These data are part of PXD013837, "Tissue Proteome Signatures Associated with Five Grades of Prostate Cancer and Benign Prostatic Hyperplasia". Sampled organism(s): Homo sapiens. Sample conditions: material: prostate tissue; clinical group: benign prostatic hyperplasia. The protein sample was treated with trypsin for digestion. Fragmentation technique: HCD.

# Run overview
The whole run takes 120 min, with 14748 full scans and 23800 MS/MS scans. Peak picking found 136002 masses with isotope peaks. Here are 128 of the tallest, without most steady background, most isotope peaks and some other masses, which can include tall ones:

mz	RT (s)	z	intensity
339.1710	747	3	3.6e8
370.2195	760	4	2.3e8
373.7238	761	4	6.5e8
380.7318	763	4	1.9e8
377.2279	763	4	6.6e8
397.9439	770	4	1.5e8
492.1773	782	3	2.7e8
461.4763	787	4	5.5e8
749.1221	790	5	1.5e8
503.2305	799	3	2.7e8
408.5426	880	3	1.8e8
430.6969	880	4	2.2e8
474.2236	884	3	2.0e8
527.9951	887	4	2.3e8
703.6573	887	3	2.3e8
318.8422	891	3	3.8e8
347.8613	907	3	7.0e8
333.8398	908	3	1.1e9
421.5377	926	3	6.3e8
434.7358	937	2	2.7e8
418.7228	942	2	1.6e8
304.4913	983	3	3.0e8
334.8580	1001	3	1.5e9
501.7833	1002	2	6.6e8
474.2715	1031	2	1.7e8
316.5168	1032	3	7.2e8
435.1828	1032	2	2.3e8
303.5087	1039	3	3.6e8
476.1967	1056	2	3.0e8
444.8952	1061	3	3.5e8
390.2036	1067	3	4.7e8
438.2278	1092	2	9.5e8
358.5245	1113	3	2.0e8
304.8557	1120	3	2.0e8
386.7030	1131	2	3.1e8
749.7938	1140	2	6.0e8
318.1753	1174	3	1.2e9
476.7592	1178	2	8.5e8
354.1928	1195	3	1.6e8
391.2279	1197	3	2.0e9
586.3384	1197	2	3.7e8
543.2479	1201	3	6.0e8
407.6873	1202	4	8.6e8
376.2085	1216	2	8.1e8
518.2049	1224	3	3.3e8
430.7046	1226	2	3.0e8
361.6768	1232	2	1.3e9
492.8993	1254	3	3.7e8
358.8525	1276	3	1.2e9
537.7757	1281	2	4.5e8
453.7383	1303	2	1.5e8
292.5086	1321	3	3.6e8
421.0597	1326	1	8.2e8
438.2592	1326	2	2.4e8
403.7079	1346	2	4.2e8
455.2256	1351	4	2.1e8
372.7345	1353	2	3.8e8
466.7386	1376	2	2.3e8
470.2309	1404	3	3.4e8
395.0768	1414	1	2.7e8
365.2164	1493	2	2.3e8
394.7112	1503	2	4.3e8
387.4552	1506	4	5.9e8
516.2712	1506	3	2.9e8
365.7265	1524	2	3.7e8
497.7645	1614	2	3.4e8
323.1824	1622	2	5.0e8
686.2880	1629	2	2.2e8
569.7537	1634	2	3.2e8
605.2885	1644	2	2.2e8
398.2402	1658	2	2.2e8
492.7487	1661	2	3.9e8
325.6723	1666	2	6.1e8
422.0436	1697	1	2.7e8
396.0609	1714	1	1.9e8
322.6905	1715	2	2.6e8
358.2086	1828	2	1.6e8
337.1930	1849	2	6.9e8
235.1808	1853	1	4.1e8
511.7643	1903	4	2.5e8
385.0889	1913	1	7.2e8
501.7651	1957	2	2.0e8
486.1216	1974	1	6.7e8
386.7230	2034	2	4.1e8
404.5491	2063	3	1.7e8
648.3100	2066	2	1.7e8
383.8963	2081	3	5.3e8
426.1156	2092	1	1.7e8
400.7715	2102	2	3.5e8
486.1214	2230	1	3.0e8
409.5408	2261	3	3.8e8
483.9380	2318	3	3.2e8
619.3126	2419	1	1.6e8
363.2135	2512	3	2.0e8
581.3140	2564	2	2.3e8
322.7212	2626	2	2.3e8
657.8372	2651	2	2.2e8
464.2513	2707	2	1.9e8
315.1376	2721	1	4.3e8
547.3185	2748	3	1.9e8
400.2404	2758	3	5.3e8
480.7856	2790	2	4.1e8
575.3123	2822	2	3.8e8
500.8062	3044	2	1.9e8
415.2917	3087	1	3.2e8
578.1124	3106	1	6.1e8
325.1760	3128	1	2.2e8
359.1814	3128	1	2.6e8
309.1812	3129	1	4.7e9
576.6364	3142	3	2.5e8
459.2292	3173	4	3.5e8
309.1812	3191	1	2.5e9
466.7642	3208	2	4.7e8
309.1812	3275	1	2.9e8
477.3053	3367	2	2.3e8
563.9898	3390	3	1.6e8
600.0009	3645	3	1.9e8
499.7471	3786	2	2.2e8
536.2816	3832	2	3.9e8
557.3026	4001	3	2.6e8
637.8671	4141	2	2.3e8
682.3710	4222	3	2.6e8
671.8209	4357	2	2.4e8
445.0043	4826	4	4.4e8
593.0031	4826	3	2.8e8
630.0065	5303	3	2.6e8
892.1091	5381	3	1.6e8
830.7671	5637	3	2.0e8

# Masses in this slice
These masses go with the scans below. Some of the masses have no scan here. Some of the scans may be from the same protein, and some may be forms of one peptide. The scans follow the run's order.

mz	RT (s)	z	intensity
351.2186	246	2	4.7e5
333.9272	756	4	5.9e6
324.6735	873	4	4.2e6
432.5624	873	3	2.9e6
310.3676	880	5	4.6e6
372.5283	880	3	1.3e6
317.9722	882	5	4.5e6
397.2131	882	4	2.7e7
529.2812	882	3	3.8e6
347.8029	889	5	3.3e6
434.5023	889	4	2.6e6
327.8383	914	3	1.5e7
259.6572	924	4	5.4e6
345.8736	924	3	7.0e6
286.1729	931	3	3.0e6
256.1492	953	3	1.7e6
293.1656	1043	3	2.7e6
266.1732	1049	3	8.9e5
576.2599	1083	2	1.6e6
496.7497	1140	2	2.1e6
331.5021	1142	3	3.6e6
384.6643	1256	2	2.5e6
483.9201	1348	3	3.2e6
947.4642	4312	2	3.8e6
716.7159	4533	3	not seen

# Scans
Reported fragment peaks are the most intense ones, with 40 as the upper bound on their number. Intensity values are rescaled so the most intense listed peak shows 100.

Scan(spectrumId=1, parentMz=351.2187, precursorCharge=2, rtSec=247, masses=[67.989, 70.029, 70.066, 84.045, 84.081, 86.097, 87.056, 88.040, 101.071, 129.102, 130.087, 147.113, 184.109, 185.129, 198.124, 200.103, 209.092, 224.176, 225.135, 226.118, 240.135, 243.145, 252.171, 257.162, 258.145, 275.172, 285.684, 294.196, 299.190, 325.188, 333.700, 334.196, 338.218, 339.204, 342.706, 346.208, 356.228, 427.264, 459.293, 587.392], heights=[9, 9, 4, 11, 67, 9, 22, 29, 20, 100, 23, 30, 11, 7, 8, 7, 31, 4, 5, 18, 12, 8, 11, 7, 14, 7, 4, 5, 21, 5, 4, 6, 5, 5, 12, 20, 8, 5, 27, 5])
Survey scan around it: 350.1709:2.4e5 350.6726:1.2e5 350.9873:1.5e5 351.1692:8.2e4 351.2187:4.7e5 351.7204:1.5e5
Assignments:
147.113  y1
275.172  y2
346.208  y3
356.228  b4
427.264  b5
129.102  y1-H2O
130.087  y1-NH3
257.162  y2-H2O
258.145  y2-NH3
338.218  b4-H2O
339.204  b4-NH3
342.706  prec-NH3(2+)
84.045  imm(Q-NH3)
84.081  imm(K-NH3)
86.097  imm(L/I)
101.071  imm(Q)
Hits:
1. KGLGAQK (favoured)
2. KGGLAQK (outside chance)
Source protein: ADP-ribosylation factor GTPase-activating protein 2 (ARFGAP2, Q8N6H7), if the peptide is right

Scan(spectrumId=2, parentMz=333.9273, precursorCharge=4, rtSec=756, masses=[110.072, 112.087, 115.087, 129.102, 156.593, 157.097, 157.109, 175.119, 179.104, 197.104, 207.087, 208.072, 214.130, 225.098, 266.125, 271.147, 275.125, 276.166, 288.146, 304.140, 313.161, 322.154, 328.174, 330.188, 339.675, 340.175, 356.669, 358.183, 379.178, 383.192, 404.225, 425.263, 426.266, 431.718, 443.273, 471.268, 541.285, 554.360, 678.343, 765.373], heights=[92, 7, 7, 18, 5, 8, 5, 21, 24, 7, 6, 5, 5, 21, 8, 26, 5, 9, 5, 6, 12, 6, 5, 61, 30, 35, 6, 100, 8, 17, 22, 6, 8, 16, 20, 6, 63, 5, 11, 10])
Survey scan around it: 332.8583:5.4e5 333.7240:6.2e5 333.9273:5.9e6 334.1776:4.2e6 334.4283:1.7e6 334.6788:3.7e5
Assignments:
175.119  y1
276.166  y2
404.225  y3
541.285  y4
678.343  y5
339.675  y5(2+)
765.373  y6
383.192  y6(2+)
431.718  y7(2+)
288.146  y7(3+)
214.130  b2
358.183  b4
471.268  b5
157.109  y1-H2O
197.104  b2-NH3
340.175  b4-H2O
330.188  a4
443.273  a5
207.087  int. SH-H2O
225.098  int. SH
266.125  int. HQ
275.125  int. HH
304.140  int. PSH-H2O
322.154  int. PSH
110.072  imm(H)
112.087  imm(R-NH3)
Hits:
1. RGGSLPSHHQTR (secure)
Source protein: Basement membrane-specific heparan sulfate proteoglycan core protein (HSPG2, P98160)

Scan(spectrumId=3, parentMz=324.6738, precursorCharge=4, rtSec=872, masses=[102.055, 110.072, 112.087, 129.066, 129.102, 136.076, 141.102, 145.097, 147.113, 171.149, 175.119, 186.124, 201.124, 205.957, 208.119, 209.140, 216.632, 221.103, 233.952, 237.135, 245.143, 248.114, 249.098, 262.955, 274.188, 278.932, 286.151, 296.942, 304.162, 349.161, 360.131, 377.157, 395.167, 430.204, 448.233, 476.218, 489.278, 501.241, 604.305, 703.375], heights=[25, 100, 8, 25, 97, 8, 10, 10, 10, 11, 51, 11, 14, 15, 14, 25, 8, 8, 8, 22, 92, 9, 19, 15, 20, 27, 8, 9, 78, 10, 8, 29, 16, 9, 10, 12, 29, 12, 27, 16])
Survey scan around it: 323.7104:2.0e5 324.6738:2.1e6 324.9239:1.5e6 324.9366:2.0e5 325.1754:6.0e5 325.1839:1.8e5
Assignments:
175.119  y1
304.162  y2
216.632  y3(2+)
489.278  y4
245.143  y4(2+)
604.305  y5
703.375  y6
286.151  y2-H2O
208.119  y3-NH3(2+)
201.124  a2
186.124  int. GK
209.140  int. HV-CO
237.135  int. HV
377.157  int. EQH-H2O
395.167  int. EQH
102.055  imm(E)
110.072  imm(H)
112.087  imm(R-NH3)
Hits:
1. VEQHVVDGKER (secure)
Source protein: RNA-splicing ligase RtcB homolog (RTCB, Q9Y3I0)

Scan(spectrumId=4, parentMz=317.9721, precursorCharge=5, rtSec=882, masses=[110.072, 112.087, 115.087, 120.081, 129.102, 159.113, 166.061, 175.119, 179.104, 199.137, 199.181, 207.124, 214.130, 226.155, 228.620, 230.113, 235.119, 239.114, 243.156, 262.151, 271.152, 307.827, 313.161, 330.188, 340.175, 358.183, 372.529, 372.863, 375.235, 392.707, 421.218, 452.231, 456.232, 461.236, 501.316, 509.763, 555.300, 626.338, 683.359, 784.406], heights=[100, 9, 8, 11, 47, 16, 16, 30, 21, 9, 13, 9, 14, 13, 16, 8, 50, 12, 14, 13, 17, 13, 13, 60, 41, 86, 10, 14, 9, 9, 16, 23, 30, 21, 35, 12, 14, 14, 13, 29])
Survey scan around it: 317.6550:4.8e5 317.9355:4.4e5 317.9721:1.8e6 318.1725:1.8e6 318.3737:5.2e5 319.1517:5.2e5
Assignments:
175.119  y1
262.151  y2
456.232  y4
228.620  y4(2+)
555.300  y5
683.359  y6
784.406  y7
392.707  y7(2+)
461.236  y8(2+)
307.827  y8(3+)
509.763  y9(2+)
340.175  y9(3+)
372.529  y10(3+)
214.130  b2
271.152  b3
358.183  b4
452.231  y8-H2O(2+)
243.156  a3
330.188  a4
207.124  int. PH-CO
230.113  int. TQ
235.119  int. PH
239.114  int. HT
110.072  imm(H)
112.087  imm(R-NH3)
372.863  y10(3+) 13C
Hits:
1. RGGSLPPHTQVHGSR (secure)
Source protein: Basement membrane-specific heparan sulfate proteoglycan core protein (HSPG2, P98160)

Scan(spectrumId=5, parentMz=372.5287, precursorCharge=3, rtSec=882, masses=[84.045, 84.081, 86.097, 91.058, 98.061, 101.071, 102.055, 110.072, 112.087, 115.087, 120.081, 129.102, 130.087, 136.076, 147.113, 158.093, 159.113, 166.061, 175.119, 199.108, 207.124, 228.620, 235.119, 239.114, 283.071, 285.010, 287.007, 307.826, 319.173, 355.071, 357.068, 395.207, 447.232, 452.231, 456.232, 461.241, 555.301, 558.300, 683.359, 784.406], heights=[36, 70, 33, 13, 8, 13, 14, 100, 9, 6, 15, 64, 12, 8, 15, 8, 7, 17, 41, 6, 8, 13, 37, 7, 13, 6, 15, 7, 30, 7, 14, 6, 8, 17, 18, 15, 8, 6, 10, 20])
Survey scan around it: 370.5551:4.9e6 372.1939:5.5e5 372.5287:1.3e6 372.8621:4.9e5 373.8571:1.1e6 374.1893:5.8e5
Against scan 4, this peptide measures about 470.26 Da lighter. The two peak together, so the shorter may have broken off the longer in the ion source. Recurring here: scan 4's y1, y4, y4(2+), y5, y6, y7, y8(2+) and y8(3+).
Assignments:
175.119  y1
319.173  y3
456.232  y4
228.620  y4(2+)
555.301  y5
683.359  y6
784.406  y7
461.241  y8(2+)
307.826  y8(3+)
158.093  y1-NH3
452.231  y8-H2O(2+)
84.045  imm(Q-NH3)
101.071  imm(Q)
110.072  imm(H)
112.087  imm(R-NH3)
Hits:
1. PPHTQVHGSR (secure)
Source protein: Basement membrane-specific heparan sulfate proteoglycan core protein (HSPG2, P98160)

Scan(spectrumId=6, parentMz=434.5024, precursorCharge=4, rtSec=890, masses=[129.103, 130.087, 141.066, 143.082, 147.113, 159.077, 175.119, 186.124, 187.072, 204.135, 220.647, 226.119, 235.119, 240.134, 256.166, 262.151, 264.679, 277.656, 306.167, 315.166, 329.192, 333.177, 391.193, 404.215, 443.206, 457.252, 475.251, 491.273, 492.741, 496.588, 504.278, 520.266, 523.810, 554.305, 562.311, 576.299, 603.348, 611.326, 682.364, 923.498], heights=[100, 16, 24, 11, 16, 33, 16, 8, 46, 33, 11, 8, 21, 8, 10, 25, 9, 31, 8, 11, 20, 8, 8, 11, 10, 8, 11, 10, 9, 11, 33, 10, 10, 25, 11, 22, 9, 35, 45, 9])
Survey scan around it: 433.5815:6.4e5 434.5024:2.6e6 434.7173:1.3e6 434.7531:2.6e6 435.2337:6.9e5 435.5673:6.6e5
Assignments:
147.113  y1
204.135  y2
333.177  y3
404.215  y4
475.251  y5
576.299  y6
923.498  y9
129.103  b2(2+)
523.810  b10(2+)
130.087  y1-NH3
186.124  y2-H2O
315.166  y3-H2O
Hits:
1. KKEVAGAKPHITAAEGK (secure)
Source protein: MICOS complex subunit MIC60 (IMMT, Q16891)

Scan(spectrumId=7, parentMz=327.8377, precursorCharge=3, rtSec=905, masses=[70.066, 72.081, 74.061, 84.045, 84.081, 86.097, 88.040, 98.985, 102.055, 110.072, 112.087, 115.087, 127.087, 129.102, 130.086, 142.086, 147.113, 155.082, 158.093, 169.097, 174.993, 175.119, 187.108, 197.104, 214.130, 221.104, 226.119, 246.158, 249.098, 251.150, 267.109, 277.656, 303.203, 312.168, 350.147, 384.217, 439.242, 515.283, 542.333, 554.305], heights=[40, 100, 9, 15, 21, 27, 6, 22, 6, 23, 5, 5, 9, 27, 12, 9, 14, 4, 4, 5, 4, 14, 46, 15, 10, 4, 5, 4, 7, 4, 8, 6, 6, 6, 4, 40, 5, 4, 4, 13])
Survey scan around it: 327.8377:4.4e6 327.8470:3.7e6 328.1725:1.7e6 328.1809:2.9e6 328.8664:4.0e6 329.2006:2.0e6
Assignments:
147.113  y1
74.061  y1(2+)
187.108  y3(2+)
251.150  b2
129.102  y1-H2O
130.086  y1-NH3
70.066  imm(P)
84.045  imm(E-H2O)
84.081  imm(K-NH3)
86.097  imm(L/I)
88.040  imm(D)
102.055  imm(E)
110.072  imm(H)
Hits:
1. LHDKDPEK (outside chance)
Source protein: Dehydrogenase/reductase SDR family member 11 (DHRS11, Q6UWP2), if the peptide is right

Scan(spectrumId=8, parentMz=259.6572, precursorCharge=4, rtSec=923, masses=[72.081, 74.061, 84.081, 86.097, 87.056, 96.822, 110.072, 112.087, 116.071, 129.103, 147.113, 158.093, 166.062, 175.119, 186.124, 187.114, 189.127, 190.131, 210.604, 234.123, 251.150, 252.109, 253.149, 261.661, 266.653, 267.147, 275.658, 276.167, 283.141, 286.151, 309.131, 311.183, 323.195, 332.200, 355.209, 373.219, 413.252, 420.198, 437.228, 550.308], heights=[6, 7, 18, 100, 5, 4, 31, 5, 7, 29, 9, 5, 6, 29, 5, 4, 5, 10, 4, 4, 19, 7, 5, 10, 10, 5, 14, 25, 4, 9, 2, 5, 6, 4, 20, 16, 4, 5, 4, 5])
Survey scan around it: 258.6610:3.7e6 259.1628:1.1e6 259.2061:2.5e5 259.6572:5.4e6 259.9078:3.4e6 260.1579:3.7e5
Assignments:
175.119  y1
276.167  y2
373.219  y3
187.114  y3(2+)
251.150  b2
550.308  b5
275.658  b5(2+)
332.200  b6(2+)
158.093  y1-NH3
355.209  y3-H2O
266.653  b5-H2O(2+)
267.147  b5-NH3(2+)
323.195  b6-H2O(2+)
186.124  int. GK
252.109  int. HN
309.131  int. HNG
413.252  int. NGKL
437.228  int. HNGK
74.061  imm(T)
84.081  imm(K-NH3)
86.097  imm(L/I)
87.056  imm(N)
110.072  imm(H)
112.087  imm(R-NH3)
Hits:
1. LHNGKLPTR (secure)
Source protein: Basement membrane-specific heparan sulfate proteoglycan core protein (HSPG2, P98160)

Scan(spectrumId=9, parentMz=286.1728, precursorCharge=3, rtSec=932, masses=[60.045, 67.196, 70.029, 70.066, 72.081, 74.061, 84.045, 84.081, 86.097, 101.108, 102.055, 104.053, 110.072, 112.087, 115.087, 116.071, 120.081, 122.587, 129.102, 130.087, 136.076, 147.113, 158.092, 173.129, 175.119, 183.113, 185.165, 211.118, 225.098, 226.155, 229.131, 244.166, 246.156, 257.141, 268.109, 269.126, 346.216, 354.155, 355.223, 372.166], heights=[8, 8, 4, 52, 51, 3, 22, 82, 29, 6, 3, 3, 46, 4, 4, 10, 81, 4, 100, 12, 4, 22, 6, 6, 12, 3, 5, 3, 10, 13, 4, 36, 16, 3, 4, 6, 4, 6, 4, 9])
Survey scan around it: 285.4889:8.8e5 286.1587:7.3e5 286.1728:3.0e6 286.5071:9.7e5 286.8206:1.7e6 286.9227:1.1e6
Assignments:
147.113  y1
74.061  y1(2+)
244.166  y2
122.587  y2(2+)
355.223  y6(2+)
372.166  b3
129.102  y1-H2O
130.087  y1-NH3
226.155  y2-H2O
346.216  y6-H2O(2+)
354.155  b3-H2O
257.141  a2
225.098  int. HS
60.045  imm(S)
70.066  imm(P)
84.081  imm(K-NH3)
86.097  imm(L/I)
101.108  imm(K)
110.072  imm(H)
120.081  imm(F)
Hits:
1. FHSLKPK (probable)
Source protein: EH domain-containing protein 2 (EHD2, Q9NZN4) (or a close relative)

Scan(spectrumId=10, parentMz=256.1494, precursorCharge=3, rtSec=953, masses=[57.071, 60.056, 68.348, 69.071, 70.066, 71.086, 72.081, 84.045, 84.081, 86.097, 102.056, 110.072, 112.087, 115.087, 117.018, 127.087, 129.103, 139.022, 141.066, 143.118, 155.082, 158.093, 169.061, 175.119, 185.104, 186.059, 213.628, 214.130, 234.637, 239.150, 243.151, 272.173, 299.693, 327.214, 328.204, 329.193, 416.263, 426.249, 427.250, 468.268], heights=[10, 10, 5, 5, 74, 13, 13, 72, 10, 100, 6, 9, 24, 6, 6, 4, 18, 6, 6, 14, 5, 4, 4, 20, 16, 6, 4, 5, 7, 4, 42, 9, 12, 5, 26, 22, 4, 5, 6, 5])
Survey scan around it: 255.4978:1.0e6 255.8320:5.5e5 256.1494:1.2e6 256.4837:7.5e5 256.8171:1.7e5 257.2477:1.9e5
Assignments:
175.119  y1
272.173  y2
329.193  y3
426.249  y4
213.628  y4(2+)
158.093  y1-NH3
70.066  imm(P)
112.087  imm(R-NH3)
Hits:
1. RPSPGPR (secure)
Source protein: Katanin p60 ATPase-containing subunit A1 (KATNA1, O75449)

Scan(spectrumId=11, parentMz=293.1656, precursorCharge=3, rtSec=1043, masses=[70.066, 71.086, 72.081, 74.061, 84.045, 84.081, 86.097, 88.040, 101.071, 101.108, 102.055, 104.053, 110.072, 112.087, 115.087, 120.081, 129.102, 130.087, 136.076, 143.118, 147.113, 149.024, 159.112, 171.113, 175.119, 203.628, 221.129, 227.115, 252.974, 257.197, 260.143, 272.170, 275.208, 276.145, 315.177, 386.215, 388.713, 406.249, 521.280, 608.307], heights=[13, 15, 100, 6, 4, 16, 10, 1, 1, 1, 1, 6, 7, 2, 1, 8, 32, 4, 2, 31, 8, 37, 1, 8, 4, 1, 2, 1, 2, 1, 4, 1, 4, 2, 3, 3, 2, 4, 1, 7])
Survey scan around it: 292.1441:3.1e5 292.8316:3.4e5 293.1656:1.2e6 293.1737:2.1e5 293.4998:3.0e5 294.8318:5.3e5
Assignments:
147.113  y1
74.061  y1(2+)
275.208  y2
406.249  y3
203.628  y3(2+)
521.280  y4
608.307  y5
260.143  y7(3+)
171.113  b2
129.102  y1-H2O
130.087  y1-NH3
257.197  y2-H2O
143.118  a2
72.081  imm(V)
84.081  imm(K-NH3)
88.040  imm(D)
101.108  imm(K)
104.053  imm(M)
Hits:
1. VAVSDMKK (secure)
Source protein: Cytoplasmic aconitate hydratase (ACO1, P21399)

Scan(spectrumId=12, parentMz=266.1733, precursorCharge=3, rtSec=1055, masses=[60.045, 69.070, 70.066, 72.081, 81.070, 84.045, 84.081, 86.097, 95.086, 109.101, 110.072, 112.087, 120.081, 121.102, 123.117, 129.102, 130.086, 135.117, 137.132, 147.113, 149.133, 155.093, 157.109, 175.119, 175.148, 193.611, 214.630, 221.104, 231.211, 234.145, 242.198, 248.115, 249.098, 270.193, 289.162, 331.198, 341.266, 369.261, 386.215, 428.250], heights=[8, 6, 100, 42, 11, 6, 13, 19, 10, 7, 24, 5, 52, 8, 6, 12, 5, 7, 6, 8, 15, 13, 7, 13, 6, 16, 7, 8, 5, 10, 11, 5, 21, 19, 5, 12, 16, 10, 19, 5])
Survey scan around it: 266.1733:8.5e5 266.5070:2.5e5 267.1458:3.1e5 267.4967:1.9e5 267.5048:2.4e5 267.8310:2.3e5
Assignments:
147.113  y1
234.145  y2
331.198  y3
428.250  y4
214.630  y4(2+)
270.193  b2
369.261  b3
129.102  y1-H2O
130.086  y1-NH3
242.198  a2
341.266  a3
60.045  imm(S)
70.066  imm(P)
72.081  imm(V)
84.081  imm(K-NH3)
86.097  imm(L/I)
112.087  imm(R-NH3)
Hits:
1. RLVPPSK (secure)
Source protein: EH domain-containing protein 2 (EHD2, Q9NZN4)

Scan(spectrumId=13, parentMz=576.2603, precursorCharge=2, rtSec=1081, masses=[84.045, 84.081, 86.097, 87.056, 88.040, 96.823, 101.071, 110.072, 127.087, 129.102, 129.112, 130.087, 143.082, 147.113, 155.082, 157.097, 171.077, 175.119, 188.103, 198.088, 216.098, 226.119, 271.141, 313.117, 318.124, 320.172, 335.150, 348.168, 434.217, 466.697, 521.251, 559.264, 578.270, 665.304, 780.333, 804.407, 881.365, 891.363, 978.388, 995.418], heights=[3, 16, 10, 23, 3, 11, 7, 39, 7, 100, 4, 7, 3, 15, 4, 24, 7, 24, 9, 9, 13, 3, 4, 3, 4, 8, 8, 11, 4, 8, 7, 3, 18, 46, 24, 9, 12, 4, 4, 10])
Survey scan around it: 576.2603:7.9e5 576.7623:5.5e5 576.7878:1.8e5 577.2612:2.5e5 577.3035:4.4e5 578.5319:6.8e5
Assignments:
175.119  y1
335.150  y2
434.217  y3
521.251  y4
578.270  y5
665.304  y6
780.333  y7
881.365  y8
995.418  y9
157.097  b2
271.141  b3
318.124  y2-NH3
978.388  y9-NH3
129.102  a2
188.103  int. NT-CO
198.088  int. NT-H2O
216.098  int. NT
87.056  imm(N)
88.040  imm(D)
129.112  imm(R)
Hits:
1. GVNTDSGSVC[+57.0215]R (secure)
Source protein: Xaa-Pro dipeptidase (PEPD, P12955)

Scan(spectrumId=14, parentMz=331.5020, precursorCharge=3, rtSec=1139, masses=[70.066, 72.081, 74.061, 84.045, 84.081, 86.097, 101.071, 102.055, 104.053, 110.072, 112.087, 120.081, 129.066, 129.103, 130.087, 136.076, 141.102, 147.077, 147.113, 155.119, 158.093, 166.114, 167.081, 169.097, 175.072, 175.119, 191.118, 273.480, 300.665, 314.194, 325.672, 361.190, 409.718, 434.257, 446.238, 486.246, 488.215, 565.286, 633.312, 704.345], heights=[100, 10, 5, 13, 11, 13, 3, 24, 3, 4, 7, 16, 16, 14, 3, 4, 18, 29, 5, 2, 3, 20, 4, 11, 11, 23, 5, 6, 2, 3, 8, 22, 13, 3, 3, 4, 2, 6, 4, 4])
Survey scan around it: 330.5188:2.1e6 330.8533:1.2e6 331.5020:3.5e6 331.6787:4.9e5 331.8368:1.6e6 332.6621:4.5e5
Assignments:
175.119  y1
166.114  y2(2+)
325.672  y5(2+)
361.190  y6(2+)
409.718  y7(2+)
273.480  y7(3+)
175.072  b2
158.093  y1-NH3
314.194  y2-NH3
486.246  y4-NH3
633.312  y5-NH3
704.345  y6-NH3
147.077  a2
141.102  int. PA-CO
169.097  int. PA
488.215  int. PAFGD
70.066  imm(P)
112.087  imm(R-NH3)
120.081  imm(F)
Hits:
1. SSPAFGDRR (secure)
Source protein: Delta-aminolevulinic acid dehydratase (ALAD, P13716)

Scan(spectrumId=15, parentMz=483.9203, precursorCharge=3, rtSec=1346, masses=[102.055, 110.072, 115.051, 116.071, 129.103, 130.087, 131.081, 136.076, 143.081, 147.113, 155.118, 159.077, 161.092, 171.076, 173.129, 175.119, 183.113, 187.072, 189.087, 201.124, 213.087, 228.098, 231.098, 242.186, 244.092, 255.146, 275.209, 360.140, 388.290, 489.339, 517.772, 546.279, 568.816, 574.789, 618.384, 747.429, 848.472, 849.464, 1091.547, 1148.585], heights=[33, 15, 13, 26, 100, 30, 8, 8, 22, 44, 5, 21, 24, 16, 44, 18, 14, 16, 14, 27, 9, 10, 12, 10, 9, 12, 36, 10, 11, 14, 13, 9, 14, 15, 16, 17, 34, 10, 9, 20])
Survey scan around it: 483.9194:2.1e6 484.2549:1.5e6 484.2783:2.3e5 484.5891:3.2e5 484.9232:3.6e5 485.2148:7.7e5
Assignments:
147.113  y1
275.209  y2
388.290  y3
489.339  y4
618.384  y5
747.429  y6
848.472  y7
517.772  y9(2+)
1091.547  y10
546.279  y10(2+)
1148.585  y11
574.789  y11(2+)
201.124  b2
129.103  y1-H2O
130.087  y1-NH3
183.113  b2-H2O
173.129  a2
115.051  int. GG
131.081  int. TG-CO
159.077  int. TG
161.092  int. ST-CO
171.076  int. ST-H2O
187.072  int. GE
189.087  int. ST
213.087  int. ET-H2O
231.098  int. ET
242.186  int. LK
244.092  int. GGE
360.140  int. ETE
102.055  imm(E)
Hits:
1. ISTGGGETEETLKK (secure)
Source protein: Periostin (POSTN, Q15063)

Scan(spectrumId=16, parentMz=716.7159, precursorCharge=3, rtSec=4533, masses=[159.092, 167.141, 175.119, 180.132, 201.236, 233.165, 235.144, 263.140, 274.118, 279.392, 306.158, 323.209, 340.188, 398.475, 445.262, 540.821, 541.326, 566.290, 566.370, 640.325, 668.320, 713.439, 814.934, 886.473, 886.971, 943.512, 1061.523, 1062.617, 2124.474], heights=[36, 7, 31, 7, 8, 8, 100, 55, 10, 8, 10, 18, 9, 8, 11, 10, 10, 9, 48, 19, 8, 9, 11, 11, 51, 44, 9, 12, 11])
Assignments:
175.119  y1
445.262  y3
814.934  y13(2+)
886.971  y15(2+)
943.512  y16(2+)
263.140  b2
640.325  y5-NH3
1062.617  y9-NH3
235.144  a2
274.118  int. WS
340.188  int. Q[+0.9840]PL
159.092  imm(W)
Hits:
1. VYIGSFWSQ[+0.9840]PLLVPDNRR (outside chance)
2. VYIGSFWSQPLLVPDN[+0.9840]RR (outside chance)
Source protein: EH domain-containing protein 2 (EHD2, Q9NZN4), if the peptide is right

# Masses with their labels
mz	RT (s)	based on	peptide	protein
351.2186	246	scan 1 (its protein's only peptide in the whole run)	KGLGAQK (uncertain)	ARFGAP2, if the peptide is right (rests on one peptide)
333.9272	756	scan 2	RGGSLPSHHQTR	HSPG2
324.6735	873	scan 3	VEQHVVDGKER	RTCB
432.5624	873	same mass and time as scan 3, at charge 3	VEQHVVDGKER	RTCB
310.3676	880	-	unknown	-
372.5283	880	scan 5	PPHTQVHGSR	HSPG2
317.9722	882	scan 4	RGGSLPPHTQVHGSR	HSPG2
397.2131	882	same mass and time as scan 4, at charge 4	RGGSLPPHTQVHGSR	HSPG2
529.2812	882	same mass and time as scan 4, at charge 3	RGGSLPPHTQVHGSR	HSPG2
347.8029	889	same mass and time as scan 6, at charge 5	KKEVAGAKPHITAAEGK	IMMT
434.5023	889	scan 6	KKEVAGAKPHITAAEGK	IMMT
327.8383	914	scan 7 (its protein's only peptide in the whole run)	LHDKDPEK (only a guess)	DHRS11, if the peptide is right (rests on one peptide)
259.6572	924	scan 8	LHNGKLPTR	HSPG2
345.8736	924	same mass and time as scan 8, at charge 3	LHNGKLPTR	HSPG2
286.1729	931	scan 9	FHSLKPK	EHD2 (or a close relative)
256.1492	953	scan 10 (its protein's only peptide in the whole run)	RPSPGPR	KATNA1 (rests on one peptide)
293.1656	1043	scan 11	VAVSDMKK	ACO1
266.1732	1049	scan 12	RLVPPSK	EHD2
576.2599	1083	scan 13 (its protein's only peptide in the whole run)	GVNTDSGSVC[+57.0215]R	PEPD (rests on one peptide)
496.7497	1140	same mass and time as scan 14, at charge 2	SSPAFGDRR	ALAD
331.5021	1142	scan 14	SSPAFGDRR	ALAD
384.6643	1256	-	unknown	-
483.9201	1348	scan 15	ISTGGGETEETLKK	POSTN
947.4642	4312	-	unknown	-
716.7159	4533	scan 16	VYIGSFWSQ[+0.9840]PLLVPDNRR (only a guess)	EHD2, if the peptide is right

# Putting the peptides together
- Scans 2, 4, 5 and 8: 4 peptides of Basement membrane-specific heparan sulfate proteoglycan core protein (HSPG2, P98160). These scans cover residues 1809-1817, 2087-2101 and 2763-2774 of its 4391 residues.
- Scans 9 and 12: 2 peptides of EH domain-containing protein 2 (EHD2, Q9NZN4). These scans cover residues 371-377 and 529-535 of its 543 residues. 1 of the peptides could also come from a close relative. Scan 16 may belong here too.